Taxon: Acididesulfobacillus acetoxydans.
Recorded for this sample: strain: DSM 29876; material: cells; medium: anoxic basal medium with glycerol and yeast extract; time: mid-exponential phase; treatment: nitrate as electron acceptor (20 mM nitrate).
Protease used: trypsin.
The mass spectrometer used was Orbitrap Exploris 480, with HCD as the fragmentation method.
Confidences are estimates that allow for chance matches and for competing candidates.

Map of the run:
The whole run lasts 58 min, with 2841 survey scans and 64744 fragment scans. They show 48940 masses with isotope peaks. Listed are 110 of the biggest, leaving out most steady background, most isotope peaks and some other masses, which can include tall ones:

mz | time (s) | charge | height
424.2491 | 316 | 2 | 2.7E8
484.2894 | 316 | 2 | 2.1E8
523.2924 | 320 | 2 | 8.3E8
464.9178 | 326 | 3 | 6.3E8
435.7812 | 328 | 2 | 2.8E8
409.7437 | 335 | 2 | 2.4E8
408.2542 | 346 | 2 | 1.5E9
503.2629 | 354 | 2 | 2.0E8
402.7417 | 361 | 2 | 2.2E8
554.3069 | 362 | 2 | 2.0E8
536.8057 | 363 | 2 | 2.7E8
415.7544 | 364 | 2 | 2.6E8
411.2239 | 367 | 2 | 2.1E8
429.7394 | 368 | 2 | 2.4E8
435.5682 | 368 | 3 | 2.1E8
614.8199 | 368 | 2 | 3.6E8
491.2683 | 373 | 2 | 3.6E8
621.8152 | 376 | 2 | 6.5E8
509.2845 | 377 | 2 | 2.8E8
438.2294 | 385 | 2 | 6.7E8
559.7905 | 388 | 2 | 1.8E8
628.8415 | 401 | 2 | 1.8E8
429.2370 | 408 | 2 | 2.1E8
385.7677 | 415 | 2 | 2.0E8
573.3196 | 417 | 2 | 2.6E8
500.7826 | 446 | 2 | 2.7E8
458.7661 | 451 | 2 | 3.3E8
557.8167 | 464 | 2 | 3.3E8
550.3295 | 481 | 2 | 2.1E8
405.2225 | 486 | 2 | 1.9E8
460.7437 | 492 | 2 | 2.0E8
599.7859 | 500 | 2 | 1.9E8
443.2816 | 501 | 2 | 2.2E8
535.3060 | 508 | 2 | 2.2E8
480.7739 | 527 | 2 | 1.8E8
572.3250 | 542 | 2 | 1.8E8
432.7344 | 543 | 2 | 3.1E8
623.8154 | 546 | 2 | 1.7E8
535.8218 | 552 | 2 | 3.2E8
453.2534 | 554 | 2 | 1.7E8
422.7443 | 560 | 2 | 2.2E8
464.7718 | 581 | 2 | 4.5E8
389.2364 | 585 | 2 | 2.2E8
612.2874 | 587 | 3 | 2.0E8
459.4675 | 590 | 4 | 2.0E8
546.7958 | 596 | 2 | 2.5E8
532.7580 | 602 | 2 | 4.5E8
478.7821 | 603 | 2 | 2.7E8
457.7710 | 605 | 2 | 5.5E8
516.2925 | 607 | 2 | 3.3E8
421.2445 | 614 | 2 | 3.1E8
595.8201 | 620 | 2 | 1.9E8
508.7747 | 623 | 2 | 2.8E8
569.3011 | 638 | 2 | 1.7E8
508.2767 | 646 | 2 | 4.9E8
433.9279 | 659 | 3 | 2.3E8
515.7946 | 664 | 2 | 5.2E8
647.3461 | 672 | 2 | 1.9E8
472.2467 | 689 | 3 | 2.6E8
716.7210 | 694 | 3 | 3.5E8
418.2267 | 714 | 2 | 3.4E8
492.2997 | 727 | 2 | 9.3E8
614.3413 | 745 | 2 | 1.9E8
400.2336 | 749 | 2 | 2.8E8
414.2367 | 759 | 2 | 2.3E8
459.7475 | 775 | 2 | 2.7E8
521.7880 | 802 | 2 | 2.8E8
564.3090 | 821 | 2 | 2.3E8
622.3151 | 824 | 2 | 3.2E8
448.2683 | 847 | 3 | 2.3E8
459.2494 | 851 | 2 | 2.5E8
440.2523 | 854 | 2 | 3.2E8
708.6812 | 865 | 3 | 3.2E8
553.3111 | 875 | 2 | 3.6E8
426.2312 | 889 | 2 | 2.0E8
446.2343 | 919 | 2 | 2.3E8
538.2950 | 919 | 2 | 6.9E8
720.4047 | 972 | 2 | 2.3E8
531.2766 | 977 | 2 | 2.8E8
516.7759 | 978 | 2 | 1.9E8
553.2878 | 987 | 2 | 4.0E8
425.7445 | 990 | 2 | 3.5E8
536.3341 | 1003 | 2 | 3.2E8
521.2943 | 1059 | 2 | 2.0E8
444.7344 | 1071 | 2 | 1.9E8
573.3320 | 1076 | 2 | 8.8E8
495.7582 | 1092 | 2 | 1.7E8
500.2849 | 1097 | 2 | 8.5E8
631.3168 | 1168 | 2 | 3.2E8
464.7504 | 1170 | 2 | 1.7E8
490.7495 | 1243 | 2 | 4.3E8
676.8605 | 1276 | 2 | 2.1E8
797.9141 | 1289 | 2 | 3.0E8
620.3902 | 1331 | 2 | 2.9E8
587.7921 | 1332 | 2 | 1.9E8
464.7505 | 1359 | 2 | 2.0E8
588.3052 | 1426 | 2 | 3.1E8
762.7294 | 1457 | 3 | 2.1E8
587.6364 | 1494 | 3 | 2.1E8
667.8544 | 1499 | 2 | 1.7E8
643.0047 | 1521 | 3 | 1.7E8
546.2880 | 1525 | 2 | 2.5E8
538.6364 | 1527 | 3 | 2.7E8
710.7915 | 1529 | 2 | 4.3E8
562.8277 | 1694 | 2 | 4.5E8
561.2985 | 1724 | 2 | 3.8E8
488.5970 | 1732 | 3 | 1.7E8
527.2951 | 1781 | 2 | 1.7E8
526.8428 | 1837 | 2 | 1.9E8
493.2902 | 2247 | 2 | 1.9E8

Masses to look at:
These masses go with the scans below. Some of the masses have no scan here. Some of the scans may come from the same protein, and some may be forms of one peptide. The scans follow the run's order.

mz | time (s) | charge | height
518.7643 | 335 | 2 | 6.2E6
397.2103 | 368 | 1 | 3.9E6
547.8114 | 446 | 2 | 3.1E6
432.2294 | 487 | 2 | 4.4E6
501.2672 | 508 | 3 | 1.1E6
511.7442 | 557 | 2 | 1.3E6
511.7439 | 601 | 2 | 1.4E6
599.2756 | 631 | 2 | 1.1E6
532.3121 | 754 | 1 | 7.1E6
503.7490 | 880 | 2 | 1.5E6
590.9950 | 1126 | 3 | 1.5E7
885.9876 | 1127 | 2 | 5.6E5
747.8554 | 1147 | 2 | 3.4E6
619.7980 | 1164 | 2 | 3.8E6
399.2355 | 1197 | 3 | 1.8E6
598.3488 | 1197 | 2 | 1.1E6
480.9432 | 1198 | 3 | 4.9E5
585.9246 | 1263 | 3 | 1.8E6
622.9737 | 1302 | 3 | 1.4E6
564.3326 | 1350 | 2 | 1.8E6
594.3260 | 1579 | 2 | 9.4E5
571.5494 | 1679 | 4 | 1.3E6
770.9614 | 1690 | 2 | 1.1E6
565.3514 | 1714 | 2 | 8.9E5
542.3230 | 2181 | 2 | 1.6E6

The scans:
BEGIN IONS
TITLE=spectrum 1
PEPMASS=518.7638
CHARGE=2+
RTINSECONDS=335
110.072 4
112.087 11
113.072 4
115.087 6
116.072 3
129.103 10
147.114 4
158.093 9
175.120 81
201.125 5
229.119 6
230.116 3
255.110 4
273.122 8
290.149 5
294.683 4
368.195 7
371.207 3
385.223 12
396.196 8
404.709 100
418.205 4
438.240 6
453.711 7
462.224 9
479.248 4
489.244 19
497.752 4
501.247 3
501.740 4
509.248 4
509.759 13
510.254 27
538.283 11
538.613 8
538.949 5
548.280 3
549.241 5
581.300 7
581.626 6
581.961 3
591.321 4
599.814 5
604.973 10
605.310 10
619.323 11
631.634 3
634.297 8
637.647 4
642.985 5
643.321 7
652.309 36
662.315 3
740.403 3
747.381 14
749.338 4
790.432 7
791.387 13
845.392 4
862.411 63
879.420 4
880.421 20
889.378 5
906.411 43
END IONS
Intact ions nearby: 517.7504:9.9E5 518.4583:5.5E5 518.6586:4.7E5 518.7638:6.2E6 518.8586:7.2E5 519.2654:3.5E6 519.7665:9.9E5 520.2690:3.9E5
Assignments: y1 175.120; y2 290.149; y3 418.205; y4 489.244; y5 652.309; y6²⁺ 404.709; y7²⁺ 462.224; b2 229.119; b3 385.223; b4 548.280; b5 619.323; b6 747.381; b7 862.411; y1-NH3 158.093; y2-NH3 273.122; y5-H2O 634.297; y6-NH3 791.387; y6-NH3²⁺ 396.196; y7-NH3 906.411; y7-NH3²⁺ 453.711; b3-NH3 368.195; a2 201.125; parent-H2O²⁺ 509.759; parent-NH3²⁺ 510.254; imm. R-NH3 112.087
Ranking:
1. IDRYAQDR (confidence 0.99)
From: Beta-lactamase (DEACI_1985, A0A8S0VXT0)

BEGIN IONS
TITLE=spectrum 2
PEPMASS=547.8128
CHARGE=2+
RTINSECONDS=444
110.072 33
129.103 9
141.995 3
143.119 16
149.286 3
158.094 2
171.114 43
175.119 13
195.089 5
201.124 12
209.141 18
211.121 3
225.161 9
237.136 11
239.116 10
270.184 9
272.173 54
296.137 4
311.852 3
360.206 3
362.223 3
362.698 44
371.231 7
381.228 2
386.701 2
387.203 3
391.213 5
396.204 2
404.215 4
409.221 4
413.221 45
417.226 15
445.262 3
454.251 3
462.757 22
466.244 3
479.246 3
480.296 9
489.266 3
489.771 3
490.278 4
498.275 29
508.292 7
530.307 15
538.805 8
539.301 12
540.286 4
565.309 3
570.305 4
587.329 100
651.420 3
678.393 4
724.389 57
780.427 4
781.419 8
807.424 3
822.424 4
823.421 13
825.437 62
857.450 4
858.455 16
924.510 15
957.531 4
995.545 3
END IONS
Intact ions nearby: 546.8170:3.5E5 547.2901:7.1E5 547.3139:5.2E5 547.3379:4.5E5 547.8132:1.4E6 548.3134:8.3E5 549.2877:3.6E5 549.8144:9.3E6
Assignments: y1 175.119; y4 417.226; y5 530.307; y6 587.329; y7 724.389; y7²⁺ 362.698; y8 825.437; y8²⁺ 413.221; y9 924.510; y9²⁺ 462.757; y10 995.545; y10²⁺ 498.275; b2 171.114; b3 270.184; b4 371.231; b5 508.292; b6 565.309; b7 678.393; y1-NH3 158.094; y6-NH3 570.305; y8-H2O 807.424; y8-H2O²⁺ 404.215; y10-H2O²⁺ 489.266; b5-H2O 490.278; a2 143.119; a5 480.296; parent-H2O²⁺ 538.805; parent-NH3²⁺ 539.301; HG internal 195.089; VT internal 201.124; TH-CO internal 211.121; TH internal 239.116; THG internal 296.137; AVTH internal 409.221; imm. H 110.072; y10-H2O²⁺ 13C 489.771
Ranking:
1. VAVTHGLGNAR (confidence 0.99)
From: Ferredoxin hydrogenase (DEACI_0388, A0A8S0VY21)

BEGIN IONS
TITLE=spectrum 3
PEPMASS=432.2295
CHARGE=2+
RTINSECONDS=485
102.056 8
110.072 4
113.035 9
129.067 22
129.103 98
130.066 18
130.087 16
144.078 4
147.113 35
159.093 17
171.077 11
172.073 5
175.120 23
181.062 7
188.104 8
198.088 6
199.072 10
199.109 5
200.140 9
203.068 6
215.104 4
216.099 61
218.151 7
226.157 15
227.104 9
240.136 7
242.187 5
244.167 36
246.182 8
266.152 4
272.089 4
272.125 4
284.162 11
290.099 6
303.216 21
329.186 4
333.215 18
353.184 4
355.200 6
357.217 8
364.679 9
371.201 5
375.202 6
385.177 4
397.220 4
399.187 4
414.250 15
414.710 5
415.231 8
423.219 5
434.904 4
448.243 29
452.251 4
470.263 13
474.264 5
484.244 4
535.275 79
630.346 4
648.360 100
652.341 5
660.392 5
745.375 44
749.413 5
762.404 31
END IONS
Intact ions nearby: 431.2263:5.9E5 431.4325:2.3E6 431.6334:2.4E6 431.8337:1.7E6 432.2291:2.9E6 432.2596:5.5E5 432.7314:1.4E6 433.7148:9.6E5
Assignments: y1 147.113; y2 246.182; y3 333.215; y4 448.243; y5 535.275; y6 648.360; y7 762.404; b2 216.099; b3 329.186; y1-H2O 129.103; y1-NH3 130.087; y6-H2O 630.346; y7-NH3 745.375; b2-H2O 198.088; b2-NH3 199.072; b4-NH3 399.187; a2 188.104; SD internal 203.068; SDS-H2O internal 272.089; SDS internal 290.099
Ranking:
1. TNLSDSVK (confidence 0.99)
From: Six-cysteine peptide SCIFF (DEACI_0404, A0A8S0XUV4)

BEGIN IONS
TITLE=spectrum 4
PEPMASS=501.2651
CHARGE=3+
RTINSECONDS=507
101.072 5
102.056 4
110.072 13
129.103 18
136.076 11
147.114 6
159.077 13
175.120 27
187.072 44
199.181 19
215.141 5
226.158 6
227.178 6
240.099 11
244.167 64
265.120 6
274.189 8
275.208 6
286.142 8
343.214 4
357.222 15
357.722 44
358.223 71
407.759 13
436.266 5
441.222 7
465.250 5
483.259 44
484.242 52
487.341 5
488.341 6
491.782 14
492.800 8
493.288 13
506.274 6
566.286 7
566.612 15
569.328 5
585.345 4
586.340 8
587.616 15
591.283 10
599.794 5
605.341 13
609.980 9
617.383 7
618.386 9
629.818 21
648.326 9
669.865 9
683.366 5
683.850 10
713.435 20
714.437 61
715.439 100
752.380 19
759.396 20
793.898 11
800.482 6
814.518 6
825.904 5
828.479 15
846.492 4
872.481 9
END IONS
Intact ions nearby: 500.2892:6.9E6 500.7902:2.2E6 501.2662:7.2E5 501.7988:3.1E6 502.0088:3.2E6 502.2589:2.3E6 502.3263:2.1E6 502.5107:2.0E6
Assignments: y1 147.114; y2 244.167; y11²⁺ 605.341; y12²⁺ 669.865; b5 591.283; b11²⁺ 629.818; y1-H2O 129.103; y2-H2O 226.158; a2 265.120; imm. E 102.056; imm. Y 136.076
Ranking:
1. YEAARPELGRDPK (confidence 0.90)
From: Ferredoxin hydrogenase (DEACI_0388, A0A8S0VY21)

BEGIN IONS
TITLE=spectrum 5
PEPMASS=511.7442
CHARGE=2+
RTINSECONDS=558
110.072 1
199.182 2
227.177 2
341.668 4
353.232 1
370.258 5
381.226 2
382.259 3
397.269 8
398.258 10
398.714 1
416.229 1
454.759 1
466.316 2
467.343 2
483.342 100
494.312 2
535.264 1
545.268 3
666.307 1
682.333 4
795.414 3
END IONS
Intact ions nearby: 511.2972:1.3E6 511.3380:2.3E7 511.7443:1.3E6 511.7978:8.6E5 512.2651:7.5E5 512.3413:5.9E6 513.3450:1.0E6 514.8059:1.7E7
Assignments: y5 535.264; y6 666.307
Ranking:
1. LDQMVM(+15.99)GGR (confidence 0.85)
2. LDQM(+15.99)VMGGR (confidence 0.05)
These differ only in where the modification sits.
From: Acetolactate synthase (DEACI_2360, A0A8S0VX83)

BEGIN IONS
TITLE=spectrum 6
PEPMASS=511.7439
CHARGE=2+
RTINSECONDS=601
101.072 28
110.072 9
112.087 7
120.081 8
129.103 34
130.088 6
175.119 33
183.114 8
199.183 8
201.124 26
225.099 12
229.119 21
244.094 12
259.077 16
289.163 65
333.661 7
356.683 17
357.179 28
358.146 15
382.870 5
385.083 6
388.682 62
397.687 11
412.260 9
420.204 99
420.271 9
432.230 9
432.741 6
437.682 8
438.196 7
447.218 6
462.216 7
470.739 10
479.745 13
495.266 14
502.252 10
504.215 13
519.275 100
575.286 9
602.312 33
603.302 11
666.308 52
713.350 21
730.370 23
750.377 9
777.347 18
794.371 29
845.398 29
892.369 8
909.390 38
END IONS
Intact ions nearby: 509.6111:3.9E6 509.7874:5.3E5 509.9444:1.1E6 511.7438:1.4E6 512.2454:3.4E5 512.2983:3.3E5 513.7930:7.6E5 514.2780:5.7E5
Assignments: y1 175.119; y3 289.163; y4 420.204; y5 519.275; y6 666.308; y6²⁺ 333.661; y7 794.371; y7²⁺ 397.687; y8 909.390; b2 229.119; b3 357.179; b4 504.215; y5-NH3 502.252; y6-CH4SO 602.312; y7-CH4SO 730.370; y7-NH3 777.347; y8-CH4SO 845.398; y8-NH3 892.369; a2 201.124; parent-CH4SO²⁺ 479.745; DQ internal 244.094; imm. Q 101.072; imm. R-NH3 112.087
Ranking:
1. LDQM(+15.99)VMGGR (confidence 0.99)
From: Acetolactate synthase (DEACI_2360, A0A8S0VX83)

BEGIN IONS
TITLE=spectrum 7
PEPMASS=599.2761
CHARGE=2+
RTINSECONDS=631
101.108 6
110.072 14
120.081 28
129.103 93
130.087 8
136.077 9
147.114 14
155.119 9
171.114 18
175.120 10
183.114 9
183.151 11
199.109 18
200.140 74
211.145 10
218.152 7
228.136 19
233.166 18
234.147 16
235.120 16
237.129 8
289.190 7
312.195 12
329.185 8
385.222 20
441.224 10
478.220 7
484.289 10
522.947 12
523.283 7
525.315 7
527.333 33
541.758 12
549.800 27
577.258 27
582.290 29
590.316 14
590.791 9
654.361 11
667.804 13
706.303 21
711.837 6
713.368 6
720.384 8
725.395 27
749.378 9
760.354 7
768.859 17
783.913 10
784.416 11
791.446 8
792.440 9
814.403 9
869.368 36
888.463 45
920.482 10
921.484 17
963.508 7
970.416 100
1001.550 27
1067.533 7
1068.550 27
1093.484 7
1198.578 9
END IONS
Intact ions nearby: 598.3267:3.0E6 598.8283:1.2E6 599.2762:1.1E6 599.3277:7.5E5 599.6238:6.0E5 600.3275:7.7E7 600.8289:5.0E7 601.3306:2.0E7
Assignments: y1 175.120; y5 577.258; y6 706.303; y7 869.368; y8 970.416; b2 228.136; b3 329.185; a2 200.140; imm. Y 136.077
Ranking:
1. NITYEGEESR (confidence 0.99)
From: Ferredoxin hydrogenase (DEACI_0388, A0A8S0VY21)

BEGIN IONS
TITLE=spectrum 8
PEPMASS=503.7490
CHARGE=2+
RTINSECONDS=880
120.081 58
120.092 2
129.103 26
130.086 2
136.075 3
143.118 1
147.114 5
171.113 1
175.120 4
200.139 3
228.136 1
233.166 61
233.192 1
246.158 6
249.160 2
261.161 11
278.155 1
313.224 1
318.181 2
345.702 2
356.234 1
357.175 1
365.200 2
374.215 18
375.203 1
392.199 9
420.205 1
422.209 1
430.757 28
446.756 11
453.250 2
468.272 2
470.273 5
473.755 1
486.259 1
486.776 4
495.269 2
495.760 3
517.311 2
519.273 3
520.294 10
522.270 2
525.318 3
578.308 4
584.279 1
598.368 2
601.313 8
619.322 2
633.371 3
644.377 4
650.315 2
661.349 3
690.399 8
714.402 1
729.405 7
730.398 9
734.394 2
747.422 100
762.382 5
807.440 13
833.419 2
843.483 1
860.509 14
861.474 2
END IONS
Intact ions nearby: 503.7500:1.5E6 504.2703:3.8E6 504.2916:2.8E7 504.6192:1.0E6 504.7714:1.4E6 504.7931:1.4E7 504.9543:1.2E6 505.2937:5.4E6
Relative to scan 6, the neutral mass is about 15.99 Da lighter. The peaks in common include scan 6's y1, y4 and y5. Shifted by that mass: that scan's y6 to 650.315.
Assignments: y1 175.120; y4 420.205; y5 519.273; y6 650.315
Ranking:
1. LDQMVMGGR (confidence 0.90)
From: Acetolactate synthase (DEACI_2360, A0A8S0VX83)
Probably mixed in: FLGGIKNMK (2+), giving y1 147.114; b2 261.161; y2 278.155; b3 318.181; b4 375.203; y3 392.199; y4 520.294; y6 690.399; y7 747.422; y8 860.509; b8 861.474

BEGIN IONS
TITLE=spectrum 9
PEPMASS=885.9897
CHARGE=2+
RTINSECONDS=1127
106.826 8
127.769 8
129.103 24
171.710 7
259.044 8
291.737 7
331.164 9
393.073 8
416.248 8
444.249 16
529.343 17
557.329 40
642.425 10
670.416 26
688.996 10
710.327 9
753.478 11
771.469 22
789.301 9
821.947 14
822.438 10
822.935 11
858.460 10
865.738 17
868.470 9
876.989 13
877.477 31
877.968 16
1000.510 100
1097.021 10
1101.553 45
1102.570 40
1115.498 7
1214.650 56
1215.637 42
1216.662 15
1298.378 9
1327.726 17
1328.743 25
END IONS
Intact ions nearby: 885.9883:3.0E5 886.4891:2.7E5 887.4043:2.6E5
Assignments: y9 1000.510; y10 1101.553; y11 1214.650; y12 1327.726; y15²⁺ 821.947; b3 331.164; b4 444.249; b5 557.329; b6 670.416; b7 771.469; y1-H2O 129.103; a6 642.425; parent-H2O²⁺ 876.989; parent-NH3²⁺ 877.477
Ranking:
1. KSDLILTPAEVERDGK (confidence 0.90)
From: Sulphite reductase, subunit A (DEACI_4025, A0A8S0WIA2)

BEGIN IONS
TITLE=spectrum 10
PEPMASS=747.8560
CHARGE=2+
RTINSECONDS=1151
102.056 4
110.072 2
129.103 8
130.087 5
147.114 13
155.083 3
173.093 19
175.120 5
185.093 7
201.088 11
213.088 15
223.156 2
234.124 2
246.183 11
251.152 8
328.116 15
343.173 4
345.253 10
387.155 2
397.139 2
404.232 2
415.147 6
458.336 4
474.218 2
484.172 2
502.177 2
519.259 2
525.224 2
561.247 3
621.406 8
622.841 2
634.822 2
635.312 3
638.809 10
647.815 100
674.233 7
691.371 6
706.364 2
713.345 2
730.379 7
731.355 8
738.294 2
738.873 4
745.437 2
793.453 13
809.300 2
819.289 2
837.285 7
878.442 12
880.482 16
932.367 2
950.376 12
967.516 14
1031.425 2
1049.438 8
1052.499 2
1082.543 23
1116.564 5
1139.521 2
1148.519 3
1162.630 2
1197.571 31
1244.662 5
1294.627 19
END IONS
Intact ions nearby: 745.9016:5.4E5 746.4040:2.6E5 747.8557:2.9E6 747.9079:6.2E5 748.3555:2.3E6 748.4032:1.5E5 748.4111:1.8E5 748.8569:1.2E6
Assignments: y1 147.114; y2 246.183; y3 345.253; y4 458.336; y5 621.406; y7 793.453; y8 880.482; y9 967.516; y10 1082.543; y11 1197.571; y12 1294.627; y12²⁺ 647.815; b2 201.088; y1-H2O 129.103; y1-NH3 130.087; y12-H2O²⁺ 638.809; a2 173.093; PD-CO internal 185.093; PD internal 213.088; PDD internal 328.116; PDDS internal 415.147; imm. E 102.056
Ranking:
1. AEPDDSSGDYIVVK (confidence 0.99)
From: Transcription attenuation protein MtrB (DEACI_1976, A0A8S0WGX2)

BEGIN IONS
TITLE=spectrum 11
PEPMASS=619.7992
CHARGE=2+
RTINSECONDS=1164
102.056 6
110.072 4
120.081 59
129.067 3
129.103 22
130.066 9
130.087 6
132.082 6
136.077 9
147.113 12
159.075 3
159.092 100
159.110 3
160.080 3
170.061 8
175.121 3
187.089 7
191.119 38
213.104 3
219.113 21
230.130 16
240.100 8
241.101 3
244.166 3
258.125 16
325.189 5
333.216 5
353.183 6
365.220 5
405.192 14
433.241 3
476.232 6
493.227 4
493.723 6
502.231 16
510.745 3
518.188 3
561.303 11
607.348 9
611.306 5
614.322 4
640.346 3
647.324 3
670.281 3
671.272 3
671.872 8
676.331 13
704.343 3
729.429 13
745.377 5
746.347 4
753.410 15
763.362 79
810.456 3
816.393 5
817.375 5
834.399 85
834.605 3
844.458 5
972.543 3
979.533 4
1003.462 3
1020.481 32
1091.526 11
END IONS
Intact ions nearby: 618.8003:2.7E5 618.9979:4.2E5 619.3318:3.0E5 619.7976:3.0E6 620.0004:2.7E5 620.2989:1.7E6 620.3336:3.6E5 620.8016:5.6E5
Assignments: y1 147.113; y3 333.216; y5 561.303; y6 676.331; y7 763.362; y8 834.399; y9 1020.481; y9²⁺ 510.745; y10 1091.526; b2 219.113; b3 405.192; b4 476.232; y1-H2O 129.103; y1-NH3 130.087; y8-H2O 816.393; y8-NH3 817.375; y9-NH3 1003.462; y9-NH3²⁺ 502.231; a2 191.119; AS internal 159.075; AW-CO internal 230.130; AW internal 258.125; imm. F 120.081; imm. W 159.092
Ranking:
1. FAWASDNNSVK (confidence 0.99)
From: Uncharacterized protein (DEACI_0020, A0A8S0XD43)

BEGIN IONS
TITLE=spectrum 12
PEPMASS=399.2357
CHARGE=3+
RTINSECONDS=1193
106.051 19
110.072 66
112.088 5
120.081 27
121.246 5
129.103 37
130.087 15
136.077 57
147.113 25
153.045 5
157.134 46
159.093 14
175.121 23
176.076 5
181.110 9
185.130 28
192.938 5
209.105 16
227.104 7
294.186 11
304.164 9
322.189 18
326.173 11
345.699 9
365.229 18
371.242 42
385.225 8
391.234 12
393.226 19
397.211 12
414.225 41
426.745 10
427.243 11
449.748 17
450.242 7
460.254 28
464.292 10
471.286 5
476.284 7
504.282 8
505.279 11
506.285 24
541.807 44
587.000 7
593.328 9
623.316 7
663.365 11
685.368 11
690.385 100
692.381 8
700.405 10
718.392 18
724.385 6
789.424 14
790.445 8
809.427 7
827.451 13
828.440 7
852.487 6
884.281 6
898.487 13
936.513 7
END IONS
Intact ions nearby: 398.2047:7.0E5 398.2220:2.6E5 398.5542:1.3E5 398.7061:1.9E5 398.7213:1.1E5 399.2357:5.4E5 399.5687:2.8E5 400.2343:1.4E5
Assignments: y1 147.113; y2 294.186; y4 464.292; y5 593.328; y6 690.385; y6²⁺ 345.699; y7 827.451; y7²⁺ 414.225; y8 898.487; y8²⁺ 449.748; y9²⁺ 506.285; y10²⁺ 541.807; b2 185.130; y1-H2O 129.103; y1-NH3 130.087; y7-H2O 809.427; a2 157.134; parent-H2O³⁺ 393.226; AH-CO internal 181.110; AH internal 209.105; PE internal 227.104; LAH internal 322.189; PEV internal 326.173; PEVA internal 397.211; imm. H 110.072; imm. F 120.081
Ranking:
1. IALAHPEVAFK (confidence 0.99)
From: DNA mismatch repair protein MutL (mutL, A0A8S0Y3C2)

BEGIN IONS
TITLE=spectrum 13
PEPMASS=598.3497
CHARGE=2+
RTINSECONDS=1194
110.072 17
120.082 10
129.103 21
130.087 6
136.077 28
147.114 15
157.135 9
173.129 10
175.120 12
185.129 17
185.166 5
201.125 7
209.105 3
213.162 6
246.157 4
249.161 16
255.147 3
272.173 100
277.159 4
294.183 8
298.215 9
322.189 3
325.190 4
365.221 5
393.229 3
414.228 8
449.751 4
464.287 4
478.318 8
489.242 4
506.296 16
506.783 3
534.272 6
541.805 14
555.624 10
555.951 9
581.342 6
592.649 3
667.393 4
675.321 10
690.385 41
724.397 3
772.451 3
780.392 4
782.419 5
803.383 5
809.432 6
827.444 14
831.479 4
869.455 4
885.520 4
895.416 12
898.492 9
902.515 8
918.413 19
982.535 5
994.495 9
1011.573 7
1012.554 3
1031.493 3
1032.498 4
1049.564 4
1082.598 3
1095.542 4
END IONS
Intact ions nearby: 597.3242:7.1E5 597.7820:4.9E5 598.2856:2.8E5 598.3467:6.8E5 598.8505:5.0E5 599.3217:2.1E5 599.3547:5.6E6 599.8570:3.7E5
Same neutral mass as scan 12, at another charge and at about the same time. Shared peaks include scan 12's y4, y6, y7, y7²⁺, y8, y8²⁺, y9²⁺ and y10²⁺.
Assignments: y1 147.114; y2 294.183; y3 365.221; y4 464.287; y6 690.385; y7 827.444; y7²⁺ 414.228; y8 898.492; y8²⁺ 449.751; y9 1011.573; y9²⁺ 506.296; y10 1082.598; y10²⁺ 541.805; b2 185.129; b3 298.215; b8 831.479; b9 902.515; y1-H2O 129.103; y1-NH3 130.087; y2-NH3 277.159; y7-H2O 809.432; a2 157.135; LAH internal 322.189; ALAH internal 393.229; imm. H 110.072; imm. F 120.082
Ranking:
1. IALAHPEVAFK (confidence 0.99)
From: DNA mismatch repair protein MutL (mutL, A0A8S0Y3C2)
Probably mixed in: YLDQWNEAR (2+), giving y1 175.120; y2 246.157; y4 489.242; y5 675.321; y6 803.383; y7 918.413; y8 1031.493

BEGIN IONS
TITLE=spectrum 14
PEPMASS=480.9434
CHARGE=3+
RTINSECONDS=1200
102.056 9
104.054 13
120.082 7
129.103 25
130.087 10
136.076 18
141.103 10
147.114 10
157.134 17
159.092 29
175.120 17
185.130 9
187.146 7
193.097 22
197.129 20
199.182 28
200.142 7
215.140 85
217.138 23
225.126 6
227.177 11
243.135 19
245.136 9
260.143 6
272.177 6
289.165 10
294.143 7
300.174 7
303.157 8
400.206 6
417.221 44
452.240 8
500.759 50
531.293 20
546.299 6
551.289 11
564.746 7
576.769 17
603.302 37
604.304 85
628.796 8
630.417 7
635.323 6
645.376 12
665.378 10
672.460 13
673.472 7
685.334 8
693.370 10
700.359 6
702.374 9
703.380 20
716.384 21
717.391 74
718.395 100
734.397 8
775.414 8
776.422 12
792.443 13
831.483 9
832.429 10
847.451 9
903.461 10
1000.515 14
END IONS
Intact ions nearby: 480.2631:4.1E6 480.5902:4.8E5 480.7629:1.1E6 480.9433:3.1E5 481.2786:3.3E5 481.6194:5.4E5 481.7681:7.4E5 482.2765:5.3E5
Assignments: y1 147.114; y5 604.304; y6 703.380; y7 832.429; y8 903.461; y8²⁺ 452.240; y9 1000.515; y9²⁺ 500.759; y10²⁺ 551.289; b2 227.177; y1-H2O 129.103; y1-NH3 130.087; y5-NH3²⁺ 294.143; a2 199.182; imm. E 102.056
Ranking:
1. LILTPAEVERDGK (confidence 0.99)
From: Sulphite reductase, subunit A (DEACI_4025, A0A8S0WIA2)

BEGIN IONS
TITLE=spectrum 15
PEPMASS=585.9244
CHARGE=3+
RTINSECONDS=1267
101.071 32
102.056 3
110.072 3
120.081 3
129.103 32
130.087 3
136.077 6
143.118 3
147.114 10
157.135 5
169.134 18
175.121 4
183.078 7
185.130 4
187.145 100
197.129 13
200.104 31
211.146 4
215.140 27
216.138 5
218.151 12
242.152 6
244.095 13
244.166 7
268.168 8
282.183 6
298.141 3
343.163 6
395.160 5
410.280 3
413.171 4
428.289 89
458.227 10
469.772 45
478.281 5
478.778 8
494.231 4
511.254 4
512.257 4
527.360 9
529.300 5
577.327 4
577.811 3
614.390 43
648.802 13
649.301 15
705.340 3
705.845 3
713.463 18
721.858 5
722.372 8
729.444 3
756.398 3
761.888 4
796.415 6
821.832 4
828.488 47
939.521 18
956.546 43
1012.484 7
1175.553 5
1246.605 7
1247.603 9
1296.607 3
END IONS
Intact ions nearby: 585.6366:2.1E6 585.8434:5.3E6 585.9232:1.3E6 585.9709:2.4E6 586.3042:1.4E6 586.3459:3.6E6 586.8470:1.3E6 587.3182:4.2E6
Assignments: -
Ranking: unidentified

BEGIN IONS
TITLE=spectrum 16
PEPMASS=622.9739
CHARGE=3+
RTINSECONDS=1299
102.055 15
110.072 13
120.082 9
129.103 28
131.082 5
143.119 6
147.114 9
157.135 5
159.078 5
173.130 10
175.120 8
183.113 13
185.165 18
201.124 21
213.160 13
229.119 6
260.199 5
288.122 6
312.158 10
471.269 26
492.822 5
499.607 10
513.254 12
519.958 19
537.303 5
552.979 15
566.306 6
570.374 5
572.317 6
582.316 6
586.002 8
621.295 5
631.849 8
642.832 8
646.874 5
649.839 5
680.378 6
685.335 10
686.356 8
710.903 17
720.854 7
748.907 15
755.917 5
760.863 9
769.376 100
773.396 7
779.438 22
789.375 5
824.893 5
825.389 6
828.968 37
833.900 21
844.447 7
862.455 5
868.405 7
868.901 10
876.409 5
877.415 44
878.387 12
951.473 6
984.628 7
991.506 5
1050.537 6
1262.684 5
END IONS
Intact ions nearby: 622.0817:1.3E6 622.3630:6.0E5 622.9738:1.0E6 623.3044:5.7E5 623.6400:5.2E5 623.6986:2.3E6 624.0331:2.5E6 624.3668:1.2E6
Assignments: y1 175.120; y4 471.269; y5 572.317; y6 686.356; y7 773.396; y9 991.506; y11²⁺ 621.295; y12²⁺ 685.335; y13²⁺ 720.854; y14²⁺ 769.376; y14³⁺ 513.254; y15²⁺ 833.900; y16²⁺ 877.415; b2 201.124; b8 876.409; y14-NH3²⁺ 760.863; y15-H2O²⁺ 824.893; y15-NH3²⁺ 825.389; y16-H2O²⁺ 868.405; y16-NH3²⁺ 868.901; b2-H2O 183.113; b3-H2O 312.158; a2 173.130; AS-CO internal 131.082; AS internal 159.078; imm. E 102.055; imm. F 120.082
Ranking:
1. LSEPAQEVFASNTPAQR + a sodium ion in place of a proton (+21.982 Da) (site open) (confidence 0.90)
From: Sulphite reductase, subunit A (DEACI_4025, A0A8S0WIA2)

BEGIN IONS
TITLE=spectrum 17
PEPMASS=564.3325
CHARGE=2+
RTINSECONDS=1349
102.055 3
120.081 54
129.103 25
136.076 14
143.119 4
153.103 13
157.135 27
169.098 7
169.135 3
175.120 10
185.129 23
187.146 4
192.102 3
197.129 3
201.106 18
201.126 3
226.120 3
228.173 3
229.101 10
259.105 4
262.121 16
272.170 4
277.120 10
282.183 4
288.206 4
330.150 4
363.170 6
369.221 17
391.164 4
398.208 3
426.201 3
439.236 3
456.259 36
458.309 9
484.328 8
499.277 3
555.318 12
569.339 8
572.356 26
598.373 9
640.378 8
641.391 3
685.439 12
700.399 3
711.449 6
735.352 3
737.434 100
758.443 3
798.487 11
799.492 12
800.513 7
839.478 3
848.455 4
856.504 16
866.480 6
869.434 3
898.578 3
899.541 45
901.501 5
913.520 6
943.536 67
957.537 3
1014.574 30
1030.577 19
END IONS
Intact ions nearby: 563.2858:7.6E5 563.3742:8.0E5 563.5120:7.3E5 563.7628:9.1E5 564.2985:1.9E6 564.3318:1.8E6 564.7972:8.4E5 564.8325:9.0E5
Assignments: y1 175.120; y2 288.206; y4 458.309; y5 572.356; y6 685.439; y8 856.504; y9 943.536; y10 1014.574; b2 185.129; y8-NH3 839.478; y10-NH3²⁺ 499.277; b5-NH3 426.201; a2 157.135; SGN internal 259.105
Ranking:
1. IASGNINGLLR (confidence 0.99)
From: Uncharacterized protein (DEACI_0020, A0A8S0XD43)
Probably mixed in: GGFEPALPSPR (2+), giving b3 262.121; b4 391.164; y4 456.259; y5 569.339; y6 640.378; y7 737.434; y8 866.480

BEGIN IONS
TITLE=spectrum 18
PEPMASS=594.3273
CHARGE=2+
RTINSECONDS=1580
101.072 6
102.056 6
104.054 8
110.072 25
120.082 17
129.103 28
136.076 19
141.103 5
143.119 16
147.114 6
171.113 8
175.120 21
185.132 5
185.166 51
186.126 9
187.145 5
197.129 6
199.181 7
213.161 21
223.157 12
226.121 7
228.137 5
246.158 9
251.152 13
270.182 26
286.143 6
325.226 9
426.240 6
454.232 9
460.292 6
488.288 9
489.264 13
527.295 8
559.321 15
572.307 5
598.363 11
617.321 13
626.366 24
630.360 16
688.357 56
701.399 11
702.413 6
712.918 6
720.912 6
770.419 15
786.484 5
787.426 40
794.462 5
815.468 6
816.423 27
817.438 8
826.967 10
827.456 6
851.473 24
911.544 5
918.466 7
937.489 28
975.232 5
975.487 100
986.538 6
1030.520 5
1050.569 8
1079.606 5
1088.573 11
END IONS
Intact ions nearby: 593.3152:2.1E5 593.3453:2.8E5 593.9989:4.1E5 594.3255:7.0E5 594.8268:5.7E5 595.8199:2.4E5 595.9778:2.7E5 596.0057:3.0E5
Assignments: y1 175.120; y3 489.264; y4 617.321; y5 688.357; y6 787.426; y7 918.466; y8 975.487; y9 1088.573; b2 213.161; b3 270.182; a2 185.166; LG-CO internal 143.119; LG internal 171.113; imm. Q 101.072; imm. M 104.054
Ranking:
1. VLGMVAQWQR (confidence 0.99)
From: Acetolactate synthase (DEACI_2360, A0A8S0VX83)

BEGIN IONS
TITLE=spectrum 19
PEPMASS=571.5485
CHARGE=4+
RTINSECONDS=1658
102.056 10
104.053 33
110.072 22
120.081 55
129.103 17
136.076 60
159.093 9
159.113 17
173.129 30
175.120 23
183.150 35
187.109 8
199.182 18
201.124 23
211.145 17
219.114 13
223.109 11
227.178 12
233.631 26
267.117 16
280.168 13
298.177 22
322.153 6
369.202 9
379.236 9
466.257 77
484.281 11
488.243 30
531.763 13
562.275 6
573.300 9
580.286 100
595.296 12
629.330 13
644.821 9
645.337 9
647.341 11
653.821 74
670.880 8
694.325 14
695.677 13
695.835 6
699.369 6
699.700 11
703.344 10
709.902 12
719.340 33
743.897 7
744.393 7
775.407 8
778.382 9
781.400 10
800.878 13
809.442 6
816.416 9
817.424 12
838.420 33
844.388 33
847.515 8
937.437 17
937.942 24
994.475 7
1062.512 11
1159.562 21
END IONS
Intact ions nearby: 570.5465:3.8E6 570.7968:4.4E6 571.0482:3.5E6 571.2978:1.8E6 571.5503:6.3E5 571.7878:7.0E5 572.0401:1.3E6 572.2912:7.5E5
Assignments: -
Ranking: unidentified
Part of the spectrum fits: LSPLSVSYMFPSHGSVEPGHR (4+), giving y1 175.120; b2 201.124; b3 298.177; y3 369.202; y5 595.296; y7 781.400; y8 838.420; y10 1062.512; y11 1159.562

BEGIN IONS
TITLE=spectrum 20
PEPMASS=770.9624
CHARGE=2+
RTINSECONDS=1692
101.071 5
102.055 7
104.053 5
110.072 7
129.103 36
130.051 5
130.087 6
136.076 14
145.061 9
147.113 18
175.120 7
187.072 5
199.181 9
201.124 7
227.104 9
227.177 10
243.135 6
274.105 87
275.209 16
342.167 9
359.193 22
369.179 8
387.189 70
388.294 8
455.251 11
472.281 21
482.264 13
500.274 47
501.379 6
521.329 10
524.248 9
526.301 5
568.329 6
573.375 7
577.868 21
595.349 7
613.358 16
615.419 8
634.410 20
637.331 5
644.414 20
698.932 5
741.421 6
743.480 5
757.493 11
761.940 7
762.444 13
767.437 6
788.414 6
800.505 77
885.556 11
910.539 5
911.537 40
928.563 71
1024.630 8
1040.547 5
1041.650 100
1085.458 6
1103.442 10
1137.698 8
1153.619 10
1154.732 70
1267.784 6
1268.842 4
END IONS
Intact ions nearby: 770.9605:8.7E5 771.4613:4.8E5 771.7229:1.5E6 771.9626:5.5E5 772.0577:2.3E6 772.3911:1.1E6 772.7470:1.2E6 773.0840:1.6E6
Assignments: y1 175.120; y6 800.505; y7 928.563; y8 1041.650; y8²⁺ 521.329; y9 1154.732; y9²⁺ 577.868; b3 387.189; b4 500.274; b5 613.358; b6 741.421; y7-NH3 911.537; y8-NH3 1024.630; y9-NH3 1137.698; b3-H2O 369.179; b4-H2O 482.264; b5-H2O 595.349; a1 102.055; a3 359.193; parent-NH3²⁺ 762.444; IL-CO internal 199.181; IL internal 227.177; EI internal 243.135; imm. Q 101.071
Ranking:
1. EKEILQLRDIKR (confidence 0.70)
Probably mixed in: YQQHEGDTGSPEVQIALLTAR (3+), giving y5 573.375; y7 757.493; y8 885.556; b10 1103.442

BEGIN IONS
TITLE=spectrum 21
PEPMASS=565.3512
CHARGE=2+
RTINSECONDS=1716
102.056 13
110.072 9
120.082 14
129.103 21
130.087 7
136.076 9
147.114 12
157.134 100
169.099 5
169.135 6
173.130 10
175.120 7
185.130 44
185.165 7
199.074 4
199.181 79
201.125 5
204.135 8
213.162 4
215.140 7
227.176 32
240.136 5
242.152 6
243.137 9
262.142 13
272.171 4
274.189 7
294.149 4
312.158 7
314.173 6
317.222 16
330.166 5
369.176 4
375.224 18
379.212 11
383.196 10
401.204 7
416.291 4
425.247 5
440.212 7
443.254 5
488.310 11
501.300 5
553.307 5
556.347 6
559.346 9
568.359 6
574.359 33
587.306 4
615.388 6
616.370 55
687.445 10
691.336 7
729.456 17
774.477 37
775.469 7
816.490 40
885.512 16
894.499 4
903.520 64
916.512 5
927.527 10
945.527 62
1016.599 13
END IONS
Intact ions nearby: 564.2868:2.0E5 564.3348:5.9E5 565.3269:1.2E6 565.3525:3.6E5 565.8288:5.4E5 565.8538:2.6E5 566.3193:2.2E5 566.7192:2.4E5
Assignments: y1 147.114; y2 204.135; y3 317.222; y4 416.291; y6 574.359; y7 687.445; y8 774.477; y9 903.520; y10 1016.599; b2 227.176; b4 443.254; y1-H2O 129.103; y1-NH3 130.087; y9-H2O 885.512; a2 199.181; parent-H2O²⁺ 556.347; LES-H2O internal 312.158; LES internal 330.166; imm. E 102.056
Ranking:
1. LLESIGTVLGK (confidence 0.99)
From: DNA mismatch repair protein MutL (mutL, A0A8S0Y3C2)

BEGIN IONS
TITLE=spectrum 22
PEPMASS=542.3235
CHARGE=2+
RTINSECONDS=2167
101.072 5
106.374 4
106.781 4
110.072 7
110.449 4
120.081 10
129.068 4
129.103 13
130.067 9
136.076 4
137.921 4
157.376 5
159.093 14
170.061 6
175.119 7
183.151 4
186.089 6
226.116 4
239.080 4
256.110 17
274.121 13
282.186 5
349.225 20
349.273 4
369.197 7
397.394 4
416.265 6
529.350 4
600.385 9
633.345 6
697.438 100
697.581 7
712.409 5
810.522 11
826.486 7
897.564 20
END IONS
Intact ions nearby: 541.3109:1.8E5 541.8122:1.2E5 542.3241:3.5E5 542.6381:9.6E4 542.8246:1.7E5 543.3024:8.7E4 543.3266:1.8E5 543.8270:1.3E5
Assignments: y1 175.119; y3 416.265; y4 529.350; y5 600.385; y6 697.438; y6²⁺ 349.225; y7 810.522; y8 897.564; b2 274.121; b2-H2O 256.110; b3-H2O 369.197; LPA internal 282.186; imm. Q 101.072; imm. W 159.093
Ranking:
1. WSLPALLQR (confidence 0.99)
From: Acetolactate synthase (DEACI_2360, A0A8S0VX83)

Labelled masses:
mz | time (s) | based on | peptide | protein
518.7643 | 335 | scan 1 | IDRYAQDR | Beta-lactamase (A0A8S0VXT0)
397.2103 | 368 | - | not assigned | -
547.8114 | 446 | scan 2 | VAVTHGLGNAR | Ferredoxin hydrogenase (A0A8S0VY21)
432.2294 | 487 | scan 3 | TNLSDSVK | Six-cysteine peptide SCIFF (A0A8S0XUV4)
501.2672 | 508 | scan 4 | YEAARPELGRDPK | Ferredoxin hydrogenase (A0A8S0VY21)
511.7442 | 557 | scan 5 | LDQMVM(+15.99)GGR (site uncertain) | Acetolactate synthase (A0A8S0VX83)
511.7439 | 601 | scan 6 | LDQM(+15.99)VMGGR | Acetolactate synthase (A0A8S0VX83)
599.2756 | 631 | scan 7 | NITYEGEESR | Ferredoxin hydrogenase (A0A8S0VY21)
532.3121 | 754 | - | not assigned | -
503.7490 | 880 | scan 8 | LDQMVMGGR | Acetolactate synthase (A0A8S0VX83)
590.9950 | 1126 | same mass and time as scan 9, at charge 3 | KSDLILTPAEVERDGK | Sulphite reductase, subunit A (A0A8S0WIA2)
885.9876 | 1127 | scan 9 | KSDLILTPAEVERDGK | Sulphite reductase, subunit A (A0A8S0WIA2)
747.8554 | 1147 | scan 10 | AEPDDSSGDYIVVK | Transcription attenuation protein MtrB (A0A8S0WGX2)
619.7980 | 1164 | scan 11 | FAWASDNNSVK | Uncharacterized protein (A0A8S0XD43)
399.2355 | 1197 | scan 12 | IALAHPEVAFK | mutL
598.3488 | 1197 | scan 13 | IALAHPEVAFK | mutL
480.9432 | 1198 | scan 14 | LILTPAEVERDGK | Sulphite reductase, subunit A (A0A8S0WIA2)
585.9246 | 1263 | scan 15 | not assigned | -
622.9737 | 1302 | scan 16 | LSEPAQEVFASNTPAQR and a sodium ion in place of a proton (+21.982 Da), position not fixed by the fragments | Sulphite reductase, subunit A (A0A8S0WIA2)
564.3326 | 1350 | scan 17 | IASGNINGLLR | Uncharacterized protein (A0A8S0XD43)
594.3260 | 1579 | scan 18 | VLGMVAQWQR | Acetolactate synthase (A0A8S0VX83)
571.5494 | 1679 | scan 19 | not assigned | -
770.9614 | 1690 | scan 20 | EKEILQLRDIKR (uncertain) | -
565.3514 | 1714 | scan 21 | LLESIGTVLGK | mutL
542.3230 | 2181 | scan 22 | WSLPALLQR | Acetolactate synthase (A0A8S0VX83)

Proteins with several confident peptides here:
- Scans 2, 4 and 7: 3 peptides of Ferredoxin hydrogenase (DEACI_0388, A0A8S0VY21). These scans cover residues 126-135, 365-377 and 474-484 of its 580 residues.
- Scans 5, 6, 8, 18 and 22: 3 peptides of Acetolactate synthase (DEACI_2360, A0A8S0VX83). These scans cover residues 322-330, 473-482 and 556-564 of its 564 residues.
- Scans 9, 14 and 16: 3 peptides of Sulphite reductase, subunit A (DEACI_4025, A0A8S0WIA2). These scans cover residues 341-357 and 428-443 of its 443 residues.
- Scans 11 and 17: 2 peptides of Uncharacterized protein (DEACI_0020, A0A8S0XD43). These scans cover residues 431-441 and 605-615 of its 619 residues.
- Scans 12, 13 and 21: 2 peptides of DNA mismatch repair protein MutL (mutL, A0A8S0Y3C2). These scans cover residues 179-189 and 206-216 of its 642 residues.